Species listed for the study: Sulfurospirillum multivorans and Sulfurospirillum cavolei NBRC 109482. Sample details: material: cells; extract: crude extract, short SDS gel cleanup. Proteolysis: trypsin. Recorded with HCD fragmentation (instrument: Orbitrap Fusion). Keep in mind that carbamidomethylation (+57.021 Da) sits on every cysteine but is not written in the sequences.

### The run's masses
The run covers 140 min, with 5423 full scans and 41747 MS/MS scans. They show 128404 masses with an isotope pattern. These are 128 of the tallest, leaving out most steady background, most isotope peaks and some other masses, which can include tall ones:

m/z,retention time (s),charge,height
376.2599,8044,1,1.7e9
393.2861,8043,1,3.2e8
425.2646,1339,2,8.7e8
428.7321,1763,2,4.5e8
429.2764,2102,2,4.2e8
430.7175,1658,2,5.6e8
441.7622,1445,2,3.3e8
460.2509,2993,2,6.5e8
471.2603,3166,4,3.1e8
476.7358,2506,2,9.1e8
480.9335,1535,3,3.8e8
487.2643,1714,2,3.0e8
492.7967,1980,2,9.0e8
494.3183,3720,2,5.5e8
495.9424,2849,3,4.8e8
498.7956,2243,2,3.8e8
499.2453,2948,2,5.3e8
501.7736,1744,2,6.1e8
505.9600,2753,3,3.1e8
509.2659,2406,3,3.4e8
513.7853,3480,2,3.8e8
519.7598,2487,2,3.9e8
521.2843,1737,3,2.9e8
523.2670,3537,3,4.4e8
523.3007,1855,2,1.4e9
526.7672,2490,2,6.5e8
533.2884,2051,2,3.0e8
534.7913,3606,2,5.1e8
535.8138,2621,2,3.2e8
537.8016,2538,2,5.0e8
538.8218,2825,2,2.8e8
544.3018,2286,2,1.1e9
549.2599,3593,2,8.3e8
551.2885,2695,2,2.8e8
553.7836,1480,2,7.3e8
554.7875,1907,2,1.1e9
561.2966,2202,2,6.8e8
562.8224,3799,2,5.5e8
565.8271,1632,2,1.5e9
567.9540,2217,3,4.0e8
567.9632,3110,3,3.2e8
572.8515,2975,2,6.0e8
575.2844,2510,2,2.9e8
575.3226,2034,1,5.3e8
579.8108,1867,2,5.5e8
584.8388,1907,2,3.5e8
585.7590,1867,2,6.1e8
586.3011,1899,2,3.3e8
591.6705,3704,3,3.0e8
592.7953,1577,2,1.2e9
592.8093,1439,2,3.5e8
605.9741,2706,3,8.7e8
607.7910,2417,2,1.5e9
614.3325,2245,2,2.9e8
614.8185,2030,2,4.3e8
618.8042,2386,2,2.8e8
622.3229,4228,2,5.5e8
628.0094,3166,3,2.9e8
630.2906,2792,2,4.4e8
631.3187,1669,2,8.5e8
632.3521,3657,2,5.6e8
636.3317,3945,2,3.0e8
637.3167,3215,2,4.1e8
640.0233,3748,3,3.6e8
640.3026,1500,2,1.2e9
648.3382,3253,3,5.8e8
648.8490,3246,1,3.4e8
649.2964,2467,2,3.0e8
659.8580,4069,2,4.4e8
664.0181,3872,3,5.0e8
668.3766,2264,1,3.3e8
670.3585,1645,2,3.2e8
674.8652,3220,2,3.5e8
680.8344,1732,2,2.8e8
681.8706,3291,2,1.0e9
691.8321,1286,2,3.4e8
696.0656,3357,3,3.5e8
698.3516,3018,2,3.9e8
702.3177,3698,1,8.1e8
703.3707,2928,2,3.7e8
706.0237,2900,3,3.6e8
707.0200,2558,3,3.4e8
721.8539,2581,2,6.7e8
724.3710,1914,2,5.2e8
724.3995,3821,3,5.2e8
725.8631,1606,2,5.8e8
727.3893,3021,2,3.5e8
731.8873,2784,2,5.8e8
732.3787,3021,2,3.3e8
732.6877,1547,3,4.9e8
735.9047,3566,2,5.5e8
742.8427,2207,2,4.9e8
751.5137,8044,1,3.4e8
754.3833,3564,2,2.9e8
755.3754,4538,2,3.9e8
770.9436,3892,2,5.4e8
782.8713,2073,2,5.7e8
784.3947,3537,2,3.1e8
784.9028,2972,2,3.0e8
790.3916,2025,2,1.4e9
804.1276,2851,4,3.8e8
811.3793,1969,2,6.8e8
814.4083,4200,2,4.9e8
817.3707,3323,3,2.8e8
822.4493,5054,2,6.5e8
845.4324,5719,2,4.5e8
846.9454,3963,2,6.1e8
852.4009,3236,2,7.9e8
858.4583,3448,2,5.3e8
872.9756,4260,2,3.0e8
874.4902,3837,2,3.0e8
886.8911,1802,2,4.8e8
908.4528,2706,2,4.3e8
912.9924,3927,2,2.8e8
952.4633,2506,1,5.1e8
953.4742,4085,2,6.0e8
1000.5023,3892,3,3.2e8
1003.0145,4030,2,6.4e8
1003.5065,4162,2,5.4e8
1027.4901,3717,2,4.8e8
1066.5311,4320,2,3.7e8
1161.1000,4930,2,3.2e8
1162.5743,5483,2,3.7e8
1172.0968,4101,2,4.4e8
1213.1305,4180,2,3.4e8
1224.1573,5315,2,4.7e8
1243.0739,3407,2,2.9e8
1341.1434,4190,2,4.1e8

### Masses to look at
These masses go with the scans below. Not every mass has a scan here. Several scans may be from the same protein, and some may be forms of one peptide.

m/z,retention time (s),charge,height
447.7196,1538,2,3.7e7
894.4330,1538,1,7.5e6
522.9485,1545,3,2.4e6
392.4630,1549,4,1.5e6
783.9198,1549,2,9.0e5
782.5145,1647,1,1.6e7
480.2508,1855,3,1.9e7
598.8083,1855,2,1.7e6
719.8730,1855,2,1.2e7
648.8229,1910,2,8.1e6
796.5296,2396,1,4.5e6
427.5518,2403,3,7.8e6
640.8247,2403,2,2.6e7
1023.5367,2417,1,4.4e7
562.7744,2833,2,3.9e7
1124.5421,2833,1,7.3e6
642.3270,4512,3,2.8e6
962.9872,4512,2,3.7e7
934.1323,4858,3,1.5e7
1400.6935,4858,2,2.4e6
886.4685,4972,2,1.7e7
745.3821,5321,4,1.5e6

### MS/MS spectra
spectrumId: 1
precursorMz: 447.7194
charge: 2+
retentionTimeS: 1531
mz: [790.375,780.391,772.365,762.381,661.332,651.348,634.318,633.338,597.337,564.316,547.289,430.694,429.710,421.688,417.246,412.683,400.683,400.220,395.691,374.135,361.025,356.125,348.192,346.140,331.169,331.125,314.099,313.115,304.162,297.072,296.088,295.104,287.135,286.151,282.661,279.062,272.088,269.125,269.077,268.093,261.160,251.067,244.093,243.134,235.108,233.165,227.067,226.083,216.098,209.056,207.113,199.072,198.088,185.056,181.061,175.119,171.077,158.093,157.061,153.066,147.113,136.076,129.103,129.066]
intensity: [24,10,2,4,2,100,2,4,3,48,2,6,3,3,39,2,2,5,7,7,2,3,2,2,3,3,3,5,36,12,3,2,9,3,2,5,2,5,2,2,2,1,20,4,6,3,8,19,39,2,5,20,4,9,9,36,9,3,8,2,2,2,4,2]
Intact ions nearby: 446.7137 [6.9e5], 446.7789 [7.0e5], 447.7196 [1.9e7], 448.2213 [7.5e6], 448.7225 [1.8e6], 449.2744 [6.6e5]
Sequences that fit:
1) NESFIER | 99%
Protein: 3-amino-5-hydroxybenzoic acid synthase family protein (SMUL_1930, A0AA86E021)
Identified fragments: y1-NH3 at 158.093; y1 at 175.119; internal-SF-CO at 207.113; a2 at 216.098; b2-H2O at 226.083; b2-NH3 at 227.067; internal-FI-CO at 233.165; internal-SF at 235.108; internal-IE at 243.134; b2 at 244.093; internal-FI at 261.160; y4^2 at 282.661; y2-H2O at 286.151; y2-NH3 at 287.135; y2 at 304.162; b3-H2O at 313.115; b3-NH3 at 314.099; b3 at 331.125; internal-SFI at 348.192; y3-NH3 at 400.220; y3 at 417.246; y4-NH3 at 547.289; y4 at 564.316; y5-H2O at 633.338; y5-NH3 at 634.318; y5 at 651.348; y6-H2O at 762.381; y6 at 780.391

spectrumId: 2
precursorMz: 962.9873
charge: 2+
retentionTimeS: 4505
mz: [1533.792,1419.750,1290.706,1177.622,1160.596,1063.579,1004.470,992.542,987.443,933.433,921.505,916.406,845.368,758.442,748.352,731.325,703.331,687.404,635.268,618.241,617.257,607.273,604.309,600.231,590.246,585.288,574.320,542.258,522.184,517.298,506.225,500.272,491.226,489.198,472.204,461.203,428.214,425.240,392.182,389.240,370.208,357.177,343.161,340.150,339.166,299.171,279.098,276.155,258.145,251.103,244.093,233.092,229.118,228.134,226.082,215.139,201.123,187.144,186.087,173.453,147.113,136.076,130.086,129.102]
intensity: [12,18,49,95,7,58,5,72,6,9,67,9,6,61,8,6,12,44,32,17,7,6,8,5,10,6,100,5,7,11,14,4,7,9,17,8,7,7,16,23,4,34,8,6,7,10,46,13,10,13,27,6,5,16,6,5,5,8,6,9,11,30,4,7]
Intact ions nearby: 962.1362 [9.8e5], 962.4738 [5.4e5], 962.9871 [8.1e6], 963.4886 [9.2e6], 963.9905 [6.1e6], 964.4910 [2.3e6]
Sequences that fit:
1) YDLNELNAAYAIGQLEK | 99%
Protein: 3-amino-5-hydroxybenzoic acid synthase family protein (SMUL_1930, A0AA86E021)
Identified fragments: y1-H2O at 129.102; y1-NH3 at 130.086; immonium Y at 136.076; y1 at 147.113; internal-NA at 186.087; internal-DL-CO at 201.123; internal-NE-H2O at 226.082; internal-LN at 228.134; internal-DL at 229.118; internal-NE at 244.093; a2 at 251.103; y2-H2O at 258.145; y2 at 276.155; b2 at 279.098; internal-LNA at 299.171; internal-LNE-H2O at 339.166; internal-DLN at 343.161; internal-LNE at 357.177; internal-LNAA at 370.208; y3 at 389.240; b3 at 392.182; internal-ELNA at 428.214; internal-DLNE at 472.204; b4-NH3 at 489.198; y4-NH3 at 500.272; b4 at 506.225; y4 at 517.298; y5 at 574.320; a5 at 607.273; b5-H2O at 617.257; b5-NH3 at 618.241; b5 at 635.268; y6 at 687.404; b6-NH3 at 731.325; b6 at 748.352; y7 at 758.442; b7-NH3 at 845.368; b8-NH3 at 916.406; y8 at 921.505; b8 at 933.433; b9-NH3 at 987.443; y9 at 992.542; b9 at 1004.470; y10 at 1063.579; y11-NH3 at 1160.596; y11 at 1177.622; y12 at 1290.706; y13 at 1419.750; y14 at 1533.792

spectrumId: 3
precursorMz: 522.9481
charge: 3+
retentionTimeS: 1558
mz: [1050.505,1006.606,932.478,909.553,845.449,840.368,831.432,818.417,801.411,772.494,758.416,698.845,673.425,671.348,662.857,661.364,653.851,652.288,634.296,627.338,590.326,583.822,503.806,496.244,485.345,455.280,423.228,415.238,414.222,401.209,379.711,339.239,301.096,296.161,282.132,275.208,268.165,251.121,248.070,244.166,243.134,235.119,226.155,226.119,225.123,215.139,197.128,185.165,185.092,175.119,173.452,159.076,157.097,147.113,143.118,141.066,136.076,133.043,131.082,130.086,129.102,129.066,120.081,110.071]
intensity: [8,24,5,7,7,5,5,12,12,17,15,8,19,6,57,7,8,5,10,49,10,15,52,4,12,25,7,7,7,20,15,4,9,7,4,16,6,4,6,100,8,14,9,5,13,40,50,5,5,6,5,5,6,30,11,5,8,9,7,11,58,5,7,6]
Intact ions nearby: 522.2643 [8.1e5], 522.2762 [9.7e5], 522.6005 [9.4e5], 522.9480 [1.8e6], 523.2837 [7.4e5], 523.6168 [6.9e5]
Sequences that fit:
1) ELASCPHVSTPIKK | 99%
Protein: 3-amino-5-hydroxybenzoic acid synthase family protein (SMUL_1930, A0AA86E021)
Identified fragments: immonium H at 110.071; y1-H2O at 129.102; y1-NH3 at 130.086; internal-AS-CO at 131.082; immonium C(cam) at 133.043; internal-AS-H2O at 141.066; y1 at 147.113; internal-AS at 159.076; a2 at 215.139; b2-H2O at 225.123; internal-PH at 235.119; b2 at 243.134; internal-SC at 248.070; y2 at 275.208; b3-H2O at 296.161; internal-PIK at 339.239; y8^2 at 455.280; y4 at 485.345; y9^2 at 503.806; y10^2 at 583.822; y11^2 at 627.338; y12-H2O^2 at 653.851; y12^2 at 662.857; y6 at 673.425; y7 at 772.494; y8 at 909.553; y9 at 1006.606

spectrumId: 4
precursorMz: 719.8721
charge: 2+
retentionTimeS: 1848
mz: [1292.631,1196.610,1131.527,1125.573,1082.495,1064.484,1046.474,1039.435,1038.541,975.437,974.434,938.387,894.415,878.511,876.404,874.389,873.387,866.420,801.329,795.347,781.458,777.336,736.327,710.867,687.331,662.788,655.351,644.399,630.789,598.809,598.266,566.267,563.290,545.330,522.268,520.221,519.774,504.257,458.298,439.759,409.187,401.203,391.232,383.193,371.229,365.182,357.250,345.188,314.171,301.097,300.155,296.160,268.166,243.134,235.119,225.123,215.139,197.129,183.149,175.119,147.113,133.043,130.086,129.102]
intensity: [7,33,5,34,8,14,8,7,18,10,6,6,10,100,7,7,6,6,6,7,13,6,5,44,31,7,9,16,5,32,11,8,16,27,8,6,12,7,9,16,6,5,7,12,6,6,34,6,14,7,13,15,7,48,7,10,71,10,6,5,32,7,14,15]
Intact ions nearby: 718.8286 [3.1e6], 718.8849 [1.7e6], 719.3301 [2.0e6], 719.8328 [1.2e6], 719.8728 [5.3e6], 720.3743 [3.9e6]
Against scan 3, this peptide measures about 128.09 Da lighter. Recurring here: scan 3's b2 and y1. Shifted by that mass, divided by the ion's charge: scan 3's y4 to 357.250 (y3 here), y6 to 545.330 (y5 here), y7 to 644.399 (y6 here), y8 to 781.458 (y7 here), y8^2 to 391.232 (y7^2 here).
Sequences that fit:
1) ELASCPHVSTPIK | 99%
Protein: 3-amino-5-hydroxybenzoic acid synthase family protein (SMUL_1930, A0AA86E021)
Identified fragments: y1-H2O at 129.102; y1-NH3 at 130.086; immonium C(cam) at 133.043; y1 at 147.113; a2 at 215.139; b2-H2O at 225.123; internal-PH at 235.119; b2 at 243.134; b3-H2O at 296.160; b3 at 314.171; y3 at 357.250; b4-H2O at 383.193; y7^2 at 391.232; b4 at 401.203; y8^2 at 439.759; y4 at 458.298; y9^2 at 519.774; internal-PHVST at 522.268; y5 at 545.330; y10^2 at 563.290; y11^2 at 598.809; y6 at 644.399; y12^2 at 655.351; p-H2O^2 at 710.867; b7-H2O at 777.336; y7 at 781.458; b7 at 795.347; a8 at 866.420; b8-H2O at 876.404; y8 at 878.511; b8 at 894.415; y9 at 1038.541; b10-H2O at 1064.484; b10 at 1082.495; y10 at 1125.573; y11 at 1196.610; b12 at 1292.631

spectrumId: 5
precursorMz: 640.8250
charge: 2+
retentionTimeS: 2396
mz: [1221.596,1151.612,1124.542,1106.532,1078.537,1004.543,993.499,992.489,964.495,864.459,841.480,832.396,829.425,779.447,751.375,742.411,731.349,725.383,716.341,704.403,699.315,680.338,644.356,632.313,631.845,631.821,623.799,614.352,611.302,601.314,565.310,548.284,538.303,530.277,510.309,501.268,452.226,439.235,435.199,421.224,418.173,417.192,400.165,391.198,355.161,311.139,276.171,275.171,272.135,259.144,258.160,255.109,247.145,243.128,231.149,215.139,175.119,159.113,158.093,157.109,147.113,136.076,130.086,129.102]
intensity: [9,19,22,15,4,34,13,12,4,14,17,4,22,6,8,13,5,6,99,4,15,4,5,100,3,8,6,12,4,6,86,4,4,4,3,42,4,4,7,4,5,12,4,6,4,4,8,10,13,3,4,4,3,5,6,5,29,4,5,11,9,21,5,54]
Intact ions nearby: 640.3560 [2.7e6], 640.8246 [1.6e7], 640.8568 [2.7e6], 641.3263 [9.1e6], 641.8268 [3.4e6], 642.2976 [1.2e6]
Sequences that fit:
1) RMEIADIYNR | 99%
Protein: 3-amino-5-hydroxybenzoic acid synthase family protein (SMUL_1930, A0AA86E021)
Identified fragments: immonium Y at 136.076; y1-H2O at 157.109; y1-NH3 at 158.093; y1 at 175.119; y2-NH3 at 272.135; internal-IYN at 391.198; b3-NH3 at 400.165; b3 at 417.192; y3-NH3 at 435.199; y3 at 452.226; b4 at 530.277; y4-NH3 at 548.284; y4 at 565.310; b5 at 601.314; p-H2O^2 at 631.821; p-NH3^2 at 632.313; y5 at 680.338; b6-NH3 at 699.315; b6 at 716.341; y6 at 751.375; b7 at 829.425; y7 at 864.459; a8 at 964.495; b8 at 992.489; y8 at 993.499; a9 at 1078.537; b9 at 1106.532; y9 at 1124.542

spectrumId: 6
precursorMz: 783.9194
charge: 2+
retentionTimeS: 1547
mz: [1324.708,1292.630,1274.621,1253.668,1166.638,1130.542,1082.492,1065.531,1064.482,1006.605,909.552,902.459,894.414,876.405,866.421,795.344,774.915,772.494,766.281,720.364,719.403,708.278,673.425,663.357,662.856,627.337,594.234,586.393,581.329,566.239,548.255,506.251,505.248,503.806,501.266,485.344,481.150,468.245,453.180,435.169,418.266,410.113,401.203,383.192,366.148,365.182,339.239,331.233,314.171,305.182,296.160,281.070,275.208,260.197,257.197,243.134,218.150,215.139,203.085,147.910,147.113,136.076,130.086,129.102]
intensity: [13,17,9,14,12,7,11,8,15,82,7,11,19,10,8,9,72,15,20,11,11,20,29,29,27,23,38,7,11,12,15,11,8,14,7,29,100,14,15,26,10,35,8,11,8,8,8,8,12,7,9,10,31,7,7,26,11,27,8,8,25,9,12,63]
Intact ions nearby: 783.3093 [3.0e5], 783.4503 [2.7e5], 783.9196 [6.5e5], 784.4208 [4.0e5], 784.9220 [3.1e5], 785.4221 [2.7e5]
Same neutral mass as scan 3, in a different charge state and at about the same time. The peaks in common include that scan's y4, y6, y7, y8, y9, y9^2, y11^2 and y12^2.
Sequences that fit:
1) ELASCPHVSTPIKK | 99%
Protein: 3-amino-5-hydroxybenzoic acid synthase family protein (SMUL_1930, A0AA86E021)
Identified fragments: y1-H2O at 129.102; y1-NH3 at 130.086; y1 at 147.113; a2 at 215.139; b2 at 243.134; y2-H2O at 257.197; y2 at 275.208; b3-H2O at 296.160; b3 at 314.171; internal-PIK at 339.239; b4-H2O at 383.192; b4 at 401.203; y4 at 485.344; y9^2 at 503.806; y5 at 586.393; y11^2 at 627.337; y12^2 at 662.856; y12^2+i at 663.357; y6 at 673.425; y13^2 at 719.403; y7 at 772.494; p-H2O^2 at 774.915; b7 at 795.344; a8 at 866.421; b8-H2O at 876.405; b8 at 894.414; y8 at 909.552; y9 at 1006.605; b10-H2O at 1064.482; b10 at 1082.492; y10 at 1166.638; y11 at 1253.668; b12-H2O at 1274.621; b12 at 1292.630; y12 at 1324.708

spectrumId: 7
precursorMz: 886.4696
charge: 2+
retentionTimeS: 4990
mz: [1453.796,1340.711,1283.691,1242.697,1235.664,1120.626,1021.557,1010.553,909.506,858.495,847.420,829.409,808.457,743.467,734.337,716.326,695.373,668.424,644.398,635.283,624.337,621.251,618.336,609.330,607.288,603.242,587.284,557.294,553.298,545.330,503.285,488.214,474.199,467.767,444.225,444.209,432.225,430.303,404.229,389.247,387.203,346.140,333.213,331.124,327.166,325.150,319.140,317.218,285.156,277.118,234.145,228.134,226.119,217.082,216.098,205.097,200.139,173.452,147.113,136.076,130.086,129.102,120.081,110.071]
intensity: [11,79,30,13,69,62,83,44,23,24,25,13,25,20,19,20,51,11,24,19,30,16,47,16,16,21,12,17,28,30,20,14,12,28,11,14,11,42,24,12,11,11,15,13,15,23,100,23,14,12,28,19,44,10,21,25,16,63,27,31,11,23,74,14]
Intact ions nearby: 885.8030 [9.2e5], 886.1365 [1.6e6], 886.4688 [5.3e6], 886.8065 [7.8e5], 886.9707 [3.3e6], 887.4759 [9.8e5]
Sequences that fit:
1) FGNIGYVYDVVDIGLK | 50%
2) FGNLGYVYDVVDIGLK | 50%
These differ only by I and L, which have the same mass.
Protein: 3-amino-5-hydroxybenzoic acid synthase family protein (SMUL_1930, A0AA86E021)
Identified fragments for the leading candidate: immonium F at 120.081; y1-H2O at 129.102; y1-NH3 at 130.086; immonium Y at 136.076; y1 at 147.113; internal-NI-CO at 200.139; b2 at 205.097; internal-NI at 228.134; internal-GNI at 285.156; y3 at 317.218; b3 at 319.140; a4 at 404.229; y4 at 430.303; b4 at 432.225; y5 at 545.330; b6-NH3 at 635.283; y6 at 644.398; y7 at 743.467; y8 at 858.495; y9 at 1021.557; y10 at 1120.626; y11 at 1283.691; y12 at 1340.711; y13 at 1453.796

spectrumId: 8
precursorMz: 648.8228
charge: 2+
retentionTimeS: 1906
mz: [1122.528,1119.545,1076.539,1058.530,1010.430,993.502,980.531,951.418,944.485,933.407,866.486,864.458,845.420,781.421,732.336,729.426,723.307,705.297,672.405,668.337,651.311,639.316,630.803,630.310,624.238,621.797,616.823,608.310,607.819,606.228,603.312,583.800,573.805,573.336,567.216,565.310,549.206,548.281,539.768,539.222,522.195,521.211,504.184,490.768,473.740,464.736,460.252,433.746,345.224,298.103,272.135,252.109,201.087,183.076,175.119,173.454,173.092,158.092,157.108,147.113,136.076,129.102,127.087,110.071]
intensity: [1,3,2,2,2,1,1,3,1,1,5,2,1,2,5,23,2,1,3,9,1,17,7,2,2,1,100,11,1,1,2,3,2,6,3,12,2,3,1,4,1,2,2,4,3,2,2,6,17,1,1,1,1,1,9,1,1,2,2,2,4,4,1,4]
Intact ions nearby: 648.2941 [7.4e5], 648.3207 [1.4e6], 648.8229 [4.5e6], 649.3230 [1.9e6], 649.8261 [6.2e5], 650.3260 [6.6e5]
Compared with scan 5, this peptide measures about 16.00 Da heavier. Shared peaks include that scan's y1, y4, y7 and y8. Moved by the same mass: that scan's b6 to 732.336, b7 to 845.420, b9 to 1122.528.
Sequences that fit:
1) RM[Oxidation]EIADIYNR | 90%
Protein: 3-amino-5-hydroxybenzoic acid synthase family protein (SMUL_1930, A0AA86E021)
Identified fragments: immonium Y at 136.076; y1-H2O at 157.108; y1-NH3 at 158.092; y1 at 175.119; y2-NH3 at 272.135; y4-NH3 at 548.281; y4 at 565.310; p-CH4SO^2 at 616.823; b6-CH4SO at 668.337; b6 at 732.336; b7-CH4SO at 781.421; b7 at 845.420; y7 at 864.458; b8-CH4SO at 944.485; y8 at 993.502; b9-CH4SO at 1058.530; y9-CH4SO at 1076.539; b9 at 1122.528
Likely interfering peptide: EADNHGVLDGIR, 2+, precursor 648.32. Ions: b2 at 201.087; y3 at 345.224; y4 at 460.252; b5 at 567.216; y5 at 573.336; b6 at 624.238; y6 at 672.405; b7 at 723.307; y7 at 729.426; y8 at 866.486; b9 at 951.418; y9 at 980.531

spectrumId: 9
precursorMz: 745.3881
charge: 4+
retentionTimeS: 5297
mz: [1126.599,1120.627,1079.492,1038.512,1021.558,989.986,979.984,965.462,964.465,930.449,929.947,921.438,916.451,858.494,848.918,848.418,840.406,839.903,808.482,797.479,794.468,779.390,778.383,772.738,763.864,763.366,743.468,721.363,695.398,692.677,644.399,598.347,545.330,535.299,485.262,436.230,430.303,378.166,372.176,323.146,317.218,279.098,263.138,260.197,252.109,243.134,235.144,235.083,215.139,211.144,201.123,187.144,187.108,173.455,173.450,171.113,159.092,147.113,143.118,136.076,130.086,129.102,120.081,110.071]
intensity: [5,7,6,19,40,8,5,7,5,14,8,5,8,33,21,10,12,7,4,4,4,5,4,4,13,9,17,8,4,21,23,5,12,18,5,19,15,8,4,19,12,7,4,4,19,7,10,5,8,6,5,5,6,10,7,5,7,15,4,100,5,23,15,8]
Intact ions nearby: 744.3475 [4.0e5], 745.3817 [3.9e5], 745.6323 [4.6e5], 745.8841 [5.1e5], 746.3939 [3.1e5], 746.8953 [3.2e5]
Sequences that fit:
1) NHALVGEGWDKFGNLGYVYDVVDIGLK | 90%
Protein: 3-amino-5-hydroxybenzoic acid synthase family protein (SMUL_1930, A0AA86E021)
Identified fragments: immonium H at 110.071; immonium F at 120.081; y1-H2O at 129.102; y1-NH3 at 130.086; immonium Y at 136.076; internal-LG-CO at 143.118; y1 at 147.113; immonium W at 159.092; internal-LG at 171.113; b2-NH3 at 235.083; internal-YV-CO at 235.144; b2 at 252.109; y2 at 260.197; internal-YV at 263.138; internal-YD at 279.098; y3 at 317.218; b3 at 323.146; internal-VYD at 378.166; y4 at 430.303; b4 at 436.230; b5 at 535.299; y5 at 545.330; y6 at 644.399; b7 at 721.363; y7 at 743.468; b14^2 at 763.366; b14^2+i at 763.864; b8 at 778.383; b16-NH3^2 at 839.903; b16-NH3^2+i at 840.406; b16^2 at 848.418; y8 at 858.494; b17-NH3^2 at 921.438; b17^2 at 929.947; b17^2+i at 930.449; b9 at 964.465; y9 at 1021.558; b10 at 1079.492; y10 at 1120.627

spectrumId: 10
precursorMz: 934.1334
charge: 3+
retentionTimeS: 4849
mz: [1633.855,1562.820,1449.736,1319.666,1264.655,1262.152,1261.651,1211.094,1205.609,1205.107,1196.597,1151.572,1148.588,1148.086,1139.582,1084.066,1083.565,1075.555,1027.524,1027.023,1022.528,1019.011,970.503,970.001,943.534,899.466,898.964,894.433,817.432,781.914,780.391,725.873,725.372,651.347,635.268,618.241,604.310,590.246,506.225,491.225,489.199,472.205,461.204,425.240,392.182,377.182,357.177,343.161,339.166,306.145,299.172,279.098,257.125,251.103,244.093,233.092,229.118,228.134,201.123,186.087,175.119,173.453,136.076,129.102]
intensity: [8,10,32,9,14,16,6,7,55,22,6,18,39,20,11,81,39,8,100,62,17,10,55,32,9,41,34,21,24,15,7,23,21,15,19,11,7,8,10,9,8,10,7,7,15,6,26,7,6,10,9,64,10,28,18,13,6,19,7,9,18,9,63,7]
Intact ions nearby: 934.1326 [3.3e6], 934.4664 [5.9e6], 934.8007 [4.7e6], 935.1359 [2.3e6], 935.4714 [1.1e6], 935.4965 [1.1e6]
Compared with scan 2, this peptide measures about 875.42 Da heavier. Shared peaks include scan 2's b2, b3, b4 and b5. Moved by the same mass: that scan's y1 to 1022.528 (y8 here), y2 to 1151.572 (y9 here), y3 to 1264.655 (y10 here), y5 to 1449.736 (y12 here), y6 to 1562.820 (y13 here).
Sequences that fit:
1) YDLNELNAAYAIGQLEKNESFIER | 99%
Protein: 3-amino-5-hydroxybenzoic acid synthase family protein (SMUL_1930, A0AA86E021)
Identified fragments: immonium Y at 136.076; y1 at 175.119; internal-NA at 186.087; internal-DL-CO at 201.123; internal-LN at 228.134; internal-DL at 229.118; internal-NE at 244.093; a2 at 251.103; internal-NAA at 257.125; b2 at 279.098; internal-LNA at 299.172; internal-AAY at 306.145; internal-LNE-H2O at 339.166; internal-DLN at 343.161; internal-LNE at 357.177; internal-AAYA at 377.182; b3 at 392.182; internal-DLNE at 472.205; b4-NH3 at 489.199; b4 at 506.225; b5-NH3 at 618.241; b5 at 635.268; y5 at 651.347; y12^2 at 725.372; y12^2+i at 725.873; y6 at 780.391; y13^2 at 781.914; y14^2 at 817.432; y7 at 894.433; y15^2 at 898.964; y15^2+i at 899.466; y17^2 at 970.001; y17^2+i at 970.503; y8 at 1022.528; y18^2 at 1027.023; y18^2+i at 1027.524; y19^2 at 1083.565; y19^2+i at 1084.066; y20-NH3^2 at 1139.582; y20^2 at 1148.086; y20^2+i at 1148.588; y9 at 1151.572; y21-NH3^2 at 1196.597; y21^2 at 1205.107; y21^2+i at 1205.609; y22^2 at 1261.651; y22^2+i at 1262.152; y10 at 1264.655; y12 at 1449.736; y13 at 1562.820; y14 at 1633.855

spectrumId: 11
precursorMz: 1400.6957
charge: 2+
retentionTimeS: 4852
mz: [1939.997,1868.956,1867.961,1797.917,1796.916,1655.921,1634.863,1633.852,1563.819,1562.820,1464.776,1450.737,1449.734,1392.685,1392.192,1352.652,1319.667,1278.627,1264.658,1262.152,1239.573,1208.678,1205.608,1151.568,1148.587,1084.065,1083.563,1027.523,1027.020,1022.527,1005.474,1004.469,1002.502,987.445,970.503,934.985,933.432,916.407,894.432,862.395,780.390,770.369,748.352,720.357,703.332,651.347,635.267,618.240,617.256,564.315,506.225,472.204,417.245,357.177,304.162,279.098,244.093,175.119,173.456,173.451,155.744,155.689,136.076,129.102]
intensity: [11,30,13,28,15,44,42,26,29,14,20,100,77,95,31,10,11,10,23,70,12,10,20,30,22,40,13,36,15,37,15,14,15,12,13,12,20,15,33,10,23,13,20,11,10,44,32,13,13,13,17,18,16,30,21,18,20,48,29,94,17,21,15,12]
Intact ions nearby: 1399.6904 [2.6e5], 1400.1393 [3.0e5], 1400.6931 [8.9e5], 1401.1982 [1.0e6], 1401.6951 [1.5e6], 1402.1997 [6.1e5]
The same neutral mass as scan 10, at another charge and at about the same time. Shared peaks include scan 10's y8, y9, y10, y12, y13, y14, y18^2 and y19^2.
Sequences that fit:
1) YDLNELNAAYAIGQLEKNESFIER | 99%
Protein: 3-amino-5-hydroxybenzoic acid synthase family protein (SMUL_1930, A0AA86E021)
Identified fragments: immonium Y at 136.076; y1 at 175.119; internal-NE at 244.093; b2 at 279.098; y2 at 304.162; internal-LNE at 357.177; y3 at 417.245; internal-DLNE at 472.204; b4 at 506.225; y4 at 564.315; b5-H2O at 617.256; b5-NH3 at 618.240; b5 at 635.267; y5 at 651.347; a6 at 720.357; b6 at 748.352; y6 at 780.390; b7 at 862.395; y7 at 894.432; b8-NH3 at 916.407; b8 at 933.432; b9-NH3 at 987.445; b9 at 1004.469; b9+i at 1005.474; y8 at 1022.527; y18^2 at 1027.020; y18^2+i at 1027.523; y19^2 at 1083.563; y9 at 1151.568; y10 at 1264.658; p-NH3^2 at 1392.192; p-NH3^2+i at 1392.685; y12 at 1449.734; y12+i at 1450.737; y13 at 1562.820; y14 at 1633.852; y14+i at 1634.863; y15 at 1796.916; y15+i at 1797.917; y16 at 1867.961

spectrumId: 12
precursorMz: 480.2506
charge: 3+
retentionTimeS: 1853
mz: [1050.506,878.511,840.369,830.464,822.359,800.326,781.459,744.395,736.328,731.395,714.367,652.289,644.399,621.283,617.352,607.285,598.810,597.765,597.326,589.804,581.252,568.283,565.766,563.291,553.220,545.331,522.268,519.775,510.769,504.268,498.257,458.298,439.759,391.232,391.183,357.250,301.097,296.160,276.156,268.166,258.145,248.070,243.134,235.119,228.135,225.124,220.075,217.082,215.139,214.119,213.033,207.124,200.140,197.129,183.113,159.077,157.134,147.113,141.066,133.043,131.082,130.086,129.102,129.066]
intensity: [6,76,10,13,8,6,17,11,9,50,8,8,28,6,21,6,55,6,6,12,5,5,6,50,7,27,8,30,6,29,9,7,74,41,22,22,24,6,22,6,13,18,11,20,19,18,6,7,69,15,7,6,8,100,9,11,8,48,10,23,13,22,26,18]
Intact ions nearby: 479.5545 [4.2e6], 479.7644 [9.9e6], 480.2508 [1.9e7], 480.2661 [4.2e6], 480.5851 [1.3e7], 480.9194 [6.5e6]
The same neutral mass as scan 4, in a different charge state and at about the same time. Shared peaks include that scan's y6, y7, y7^2, y8, y8^2, y9^2, y10^2 and y11^2.
Sequences that fit:
1) ELASCPHVSTPIK | 99%
Protein: 3-amino-5-hydroxybenzoic acid synthase family protein (SMUL_1930, A0AA86E021)
Identified fragments: y1-H2O at 129.102; y1-NH3 at 130.086; internal-AS-CO at 131.082; immonium C(cam) at 133.043; internal-AS-H2O at 141.066; y1 at 147.113; internal-AS at 159.077; internal-PH-CO at 207.124; a2 at 215.139; internal-SC-CO at 220.075; b2-H2O at 225.124; internal-PH at 235.119; b2 at 243.134; internal-SC at 248.070; b3-H2O at 296.160; y3 at 357.250; y7^2 at 391.232; y8^2 at 439.759; y4 at 458.298; y9-H2O^2 at 510.769; y9^2 at 519.775; internal-PHVST at 522.268; y5 at 545.331; y10^2 at 563.291; y11-H2O^2 at 589.804; y11^2 at 598.810; y6 at 644.399; y7 at 781.459; y8 at 878.511

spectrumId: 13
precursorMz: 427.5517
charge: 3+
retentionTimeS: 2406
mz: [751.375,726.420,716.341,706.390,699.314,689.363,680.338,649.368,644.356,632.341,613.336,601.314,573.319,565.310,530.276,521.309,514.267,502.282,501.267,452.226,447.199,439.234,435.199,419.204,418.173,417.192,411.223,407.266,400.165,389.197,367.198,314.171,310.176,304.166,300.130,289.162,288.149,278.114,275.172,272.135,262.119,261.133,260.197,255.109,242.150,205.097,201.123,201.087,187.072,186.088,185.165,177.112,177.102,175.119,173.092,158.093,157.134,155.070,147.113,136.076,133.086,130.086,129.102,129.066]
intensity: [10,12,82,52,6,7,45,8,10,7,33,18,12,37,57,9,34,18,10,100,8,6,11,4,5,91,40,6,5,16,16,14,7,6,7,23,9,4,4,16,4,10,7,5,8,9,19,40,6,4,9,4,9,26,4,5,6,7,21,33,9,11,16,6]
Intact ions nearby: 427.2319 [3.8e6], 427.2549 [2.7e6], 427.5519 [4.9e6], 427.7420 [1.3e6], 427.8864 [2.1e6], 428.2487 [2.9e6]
The same neutral mass as scan 5, in a different charge state and at about the same time. Shared peaks include that scan's b4, b5, b6, y1, y3, y4, y5 and y6.
Sequences that fit:
1) RMEIADIYNR | 99%
Protein: 3-amino-5-hydroxybenzoic acid synthase family protein (SMUL_1930, A0AA86E021)
Identified fragments: immonium Y at 136.076; y1-NH3 at 158.093; y1 at 175.119; internal-AD at 187.072; y2-NH3 at 272.135; internal-YN at 278.114; b2 at 288.149; y2 at 289.162; internal-EIA at 314.171; a3 at 389.197; b3-NH3 at 400.165; b3 at 417.192; y3-NH3 at 435.199; y3 at 452.226; a4 at 502.282; b4 at 530.276; y4 at 565.310; a5 at 573.319; b5 at 601.314; y5 at 680.338; b6-NH3 at 699.314; b6 at 716.341; y6 at 751.375
Likely interfering peptide: FGQNFLK, 2+, precursor 427.23. Ions: y1 at 147.113; b2 at 205.097; y2 at 260.197; y3 at 407.266; b4 at 447.199; y4 at 521.309; y5 at 649.368; y6 at 706.390

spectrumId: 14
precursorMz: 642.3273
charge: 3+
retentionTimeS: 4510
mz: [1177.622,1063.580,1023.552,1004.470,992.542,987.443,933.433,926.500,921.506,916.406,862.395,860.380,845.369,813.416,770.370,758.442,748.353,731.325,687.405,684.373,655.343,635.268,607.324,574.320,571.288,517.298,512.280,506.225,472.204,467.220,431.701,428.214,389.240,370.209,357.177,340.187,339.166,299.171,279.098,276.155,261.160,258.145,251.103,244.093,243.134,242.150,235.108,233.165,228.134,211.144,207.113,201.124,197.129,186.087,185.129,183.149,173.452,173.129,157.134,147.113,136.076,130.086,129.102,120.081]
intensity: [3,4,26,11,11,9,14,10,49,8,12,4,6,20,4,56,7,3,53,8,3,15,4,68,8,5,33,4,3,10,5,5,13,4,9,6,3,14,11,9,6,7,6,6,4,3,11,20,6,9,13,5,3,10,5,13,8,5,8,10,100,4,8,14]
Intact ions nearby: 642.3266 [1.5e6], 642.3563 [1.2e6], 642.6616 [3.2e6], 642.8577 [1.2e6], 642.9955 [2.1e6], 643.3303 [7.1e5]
Same neutral mass as scan 2, at another charge and at about the same time. The peaks in common include scan 2's y4, y5, y6, y7, y8, y9, y10 and y11.
Sequences that fit:
1) YDLNELNAAYAIGQLEK | 99%
Protein: 3-amino-5-hydroxybenzoic acid synthase family protein (SMUL_1930, A0AA86E021)
Identified fragments: y1-H2O at 129.102; y1-NH3 at 130.086; immonium Y at 136.076; y1 at 147.113; internal-AI-CO at 157.134; internal-AI at 185.129; internal-NA at 186.087; internal-AY-CO at 207.113; internal-LN at 228.134; internal-AY at 235.108; internal-QL at 242.150; internal-EL at 243.134; internal-NE at 244.093; a2 at 251.103; y2-H2O at 258.145; y2 at 276.155; b2 at 279.098; internal-LNA at 299.171; internal-LNE-H2O at 339.166; internal-LNE at 357.177; internal-LNAA at 370.209; y3 at 389.240; internal-ELNA at 428.214; internal-DLNE at 472.204; b4 at 506.225; y4 at 517.298; y5 at 574.320; b5 at 635.268; y6 at 687.405; b6-NH3 at 731.325; b6 at 748.353; y7 at 758.442; b7-NH3 at 845.369; b7 at 862.395; b8-NH3 at 916.406; y8 at 921.506; b8 at 933.433; b9-NH3 at 987.443; y9 at 992.542; b9 at 1004.470; y10 at 1063.580; y11 at 1177.622
Likely interfering peptide: LFPLEIGGFYK, 2+, precursor 642.36. Ions: b2 at 261.160; y5 at 571.288; y6 at 684.373; y7 at 813.416; y8 at 926.500; y9 at 1023.552

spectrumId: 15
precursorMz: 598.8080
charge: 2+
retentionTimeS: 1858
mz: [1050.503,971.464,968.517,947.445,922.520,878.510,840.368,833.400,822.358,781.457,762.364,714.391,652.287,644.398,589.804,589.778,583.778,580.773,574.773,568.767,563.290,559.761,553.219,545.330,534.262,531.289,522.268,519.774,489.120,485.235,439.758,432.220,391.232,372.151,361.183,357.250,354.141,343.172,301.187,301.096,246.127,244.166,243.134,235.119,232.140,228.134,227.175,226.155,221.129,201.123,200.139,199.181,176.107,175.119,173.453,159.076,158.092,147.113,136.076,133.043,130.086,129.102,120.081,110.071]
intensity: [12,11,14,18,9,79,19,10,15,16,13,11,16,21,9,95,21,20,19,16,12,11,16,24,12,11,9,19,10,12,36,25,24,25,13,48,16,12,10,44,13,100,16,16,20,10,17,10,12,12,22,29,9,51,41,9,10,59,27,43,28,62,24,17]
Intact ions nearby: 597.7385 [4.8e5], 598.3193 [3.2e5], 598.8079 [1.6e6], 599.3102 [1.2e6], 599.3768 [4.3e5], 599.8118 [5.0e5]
Relative to scan 4, the neutral mass is about 242.13 Da lighter. The two peak together, so the shorter may have broken off the longer in the ion source. Shared peaks include that scan's y5, y6, y7, y7^2, y8, y8^2, y9^2 and y10^2. Moved by the same mass: scan 4's b4 to 159.076 (b2 here), b7 to 553.219 (b5 here), b8 to 652.287 (b6 here), b10 to 840.368 (b8 here), b12 to 1050.503 (b10 here).
Sequences that fit:
1) ASCPHVSTPIK | 99%
Protein: 3-amino-5-hydroxybenzoic acid synthase family protein (SMUL_1930, A0AA86E021)
Identified fragments: immonium H at 110.071; y1-H2O at 129.102; y1-NH3 at 130.086; immonium C(cam) at 133.043; y1 at 147.113; b2 at 159.076; b3-H2O at 301.096; y3 at 357.250; y7^2 at 391.232; y8^2 at 439.758; y9^2 at 519.774; internal-PHVST at 522.268; y5 at 545.330; b5 at 553.219; y10^2 at 563.290; p-H2O^2 at 589.804; y6 at 644.398; b6 at 652.287; y7 at 781.457; b8-H2O at 822.358; b8 at 840.368; y8 at 878.510; b10 at 1050.503

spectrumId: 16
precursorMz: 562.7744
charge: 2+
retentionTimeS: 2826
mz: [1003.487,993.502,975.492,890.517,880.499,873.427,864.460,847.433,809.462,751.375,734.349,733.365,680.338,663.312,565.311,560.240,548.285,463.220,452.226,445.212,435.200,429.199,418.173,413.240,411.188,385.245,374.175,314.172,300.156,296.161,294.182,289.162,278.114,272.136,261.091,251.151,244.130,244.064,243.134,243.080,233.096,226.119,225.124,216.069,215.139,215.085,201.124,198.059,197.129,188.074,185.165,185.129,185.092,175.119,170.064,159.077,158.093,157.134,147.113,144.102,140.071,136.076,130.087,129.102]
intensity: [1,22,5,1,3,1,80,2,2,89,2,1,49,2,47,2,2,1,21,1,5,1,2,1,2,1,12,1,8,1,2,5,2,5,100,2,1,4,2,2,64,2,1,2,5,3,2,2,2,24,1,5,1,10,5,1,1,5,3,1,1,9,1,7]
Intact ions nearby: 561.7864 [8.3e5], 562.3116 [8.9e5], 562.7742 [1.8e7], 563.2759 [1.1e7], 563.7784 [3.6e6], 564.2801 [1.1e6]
Compared with scan 13, this peptide measures about 156.10 Da lighter. The peaks in common include scan 13's y1, y2, y3, y4, y5 and y6. Shifted by that mass: scan 13's b3 to 261.091 (b2 here), b4 to 374.175 (b3 here), b5 to 445.212 (b4 here), b6 to 560.240 (b5 here).
Sequences that fit:
1) MEIADIYNR | 99%
Protein: 3-amino-5-hydroxybenzoic acid synthase family protein (SMUL_1930, A0AA86E021)
Identified fragments: immonium Y at 136.076; internal-IA-CO at 157.134; y1-NH3 at 158.093; y1 at 175.119; internal-IA at 185.129; internal-EI-CO at 215.139; internal-EI-H2O at 225.124; a2 at 233.096; b2-H2O at 243.080; internal-EI at 243.134; b2 at 261.091; y2-NH3 at 272.136; internal-YN at 278.114; y2 at 289.162; internal-EIA-H2O at 296.161; internal-IAD at 300.156; internal-EIA at 314.172; b3 at 374.175; internal-IADI at 413.240; internal-EIAD at 429.199; y3-NH3 at 435.200; b4 at 445.212; y3 at 452.226; internal-ADIY at 463.220; y4-NH3 at 548.285; b5 at 560.240; y4 at 565.311; y5-NH3 at 663.312; y5 at 680.338; y6-H2O at 733.365; y6-NH3 at 734.349; y6 at 751.375; y7-NH3 at 847.433; y7 at 864.460; y8-H2O at 975.492; y8 at 993.502

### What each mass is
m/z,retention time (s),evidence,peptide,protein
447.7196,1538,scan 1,NESFIER,3-amino-5-hydroxybenzoic acid synthase family protein (A0AA86E021)
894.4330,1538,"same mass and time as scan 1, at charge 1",NESFIER,3-amino-5-hydroxybenzoic acid synthase family protein (A0AA86E021)
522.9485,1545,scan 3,ELASCPHVSTPIKK,3-amino-5-hydroxybenzoic acid synthase family protein (A0AA86E021)
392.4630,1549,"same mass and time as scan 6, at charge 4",ELASCPHVSTPIKK,3-amino-5-hydroxybenzoic acid synthase family protein (A0AA86E021)
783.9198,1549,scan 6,ELASCPHVSTPIKK,3-amino-5-hydroxybenzoic acid synthase family protein (A0AA86E021)
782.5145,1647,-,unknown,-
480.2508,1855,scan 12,ELASCPHVSTPIK,3-amino-5-hydroxybenzoic acid synthase family protein (A0AA86E021)
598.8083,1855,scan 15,ASCPHVSTPIK,3-amino-5-hydroxybenzoic acid synthase family protein (A0AA86E021)
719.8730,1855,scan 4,ELASCPHVSTPIK,3-amino-5-hydroxybenzoic acid synthase family protein (A0AA86E021)
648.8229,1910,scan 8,RM[Oxidation]EIADIYNR,3-amino-5-hydroxybenzoic acid synthase family protein (A0AA86E021)
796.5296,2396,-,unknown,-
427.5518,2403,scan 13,RMEIADIYNR,3-amino-5-hydroxybenzoic acid synthase family protein (A0AA86E021)
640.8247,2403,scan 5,RMEIADIYNR,3-amino-5-hydroxybenzoic acid synthase family protein (A0AA86E021)
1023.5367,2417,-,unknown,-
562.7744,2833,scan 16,MEIADIYNR,3-amino-5-hydroxybenzoic acid synthase family protein (A0AA86E021)
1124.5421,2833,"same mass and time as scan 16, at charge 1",MEIADIYNR,3-amino-5-hydroxybenzoic acid synthase family protein (A0AA86E021)
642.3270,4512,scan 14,YDLNELNAAYAIGQLEK,3-amino-5-hydroxybenzoic acid synthase family protein (A0AA86E021)
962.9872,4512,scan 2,YDLNELNAAYAIGQLEK,3-amino-5-hydroxybenzoic acid synthase family protein (A0AA86E021)
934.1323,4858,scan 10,YDLNELNAAYAIGQLEKNESFIER,3-amino-5-hydroxybenzoic acid synthase family protein (A0AA86E021)
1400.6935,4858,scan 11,YDLNELNAAYAIGQLEKNESFIER,3-amino-5-hydroxybenzoic acid synthase family protein (A0AA86E021)
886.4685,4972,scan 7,FGNIGYVYDVVDIGLK (I or L uncertain),3-amino-5-hydroxybenzoic acid synthase family protein (A0AA86E021)
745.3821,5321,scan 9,NHALVGEGWDKFGNLGYVYDVVDIGLK,3-amino-5-hydroxybenzoic acid synthase family protein (A0AA86E021)

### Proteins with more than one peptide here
- Scans 1, 2, 3, 4, 5, 6, 7, 8, 9, 10, 11, 12, 13, 14, 15 and 16: 10 peptides of 3-amino-5-hydroxybenzoic acid synthase family protein (SMUL_1930, A0AA86E021). These scans cover residues 210-284 of its 377 residues.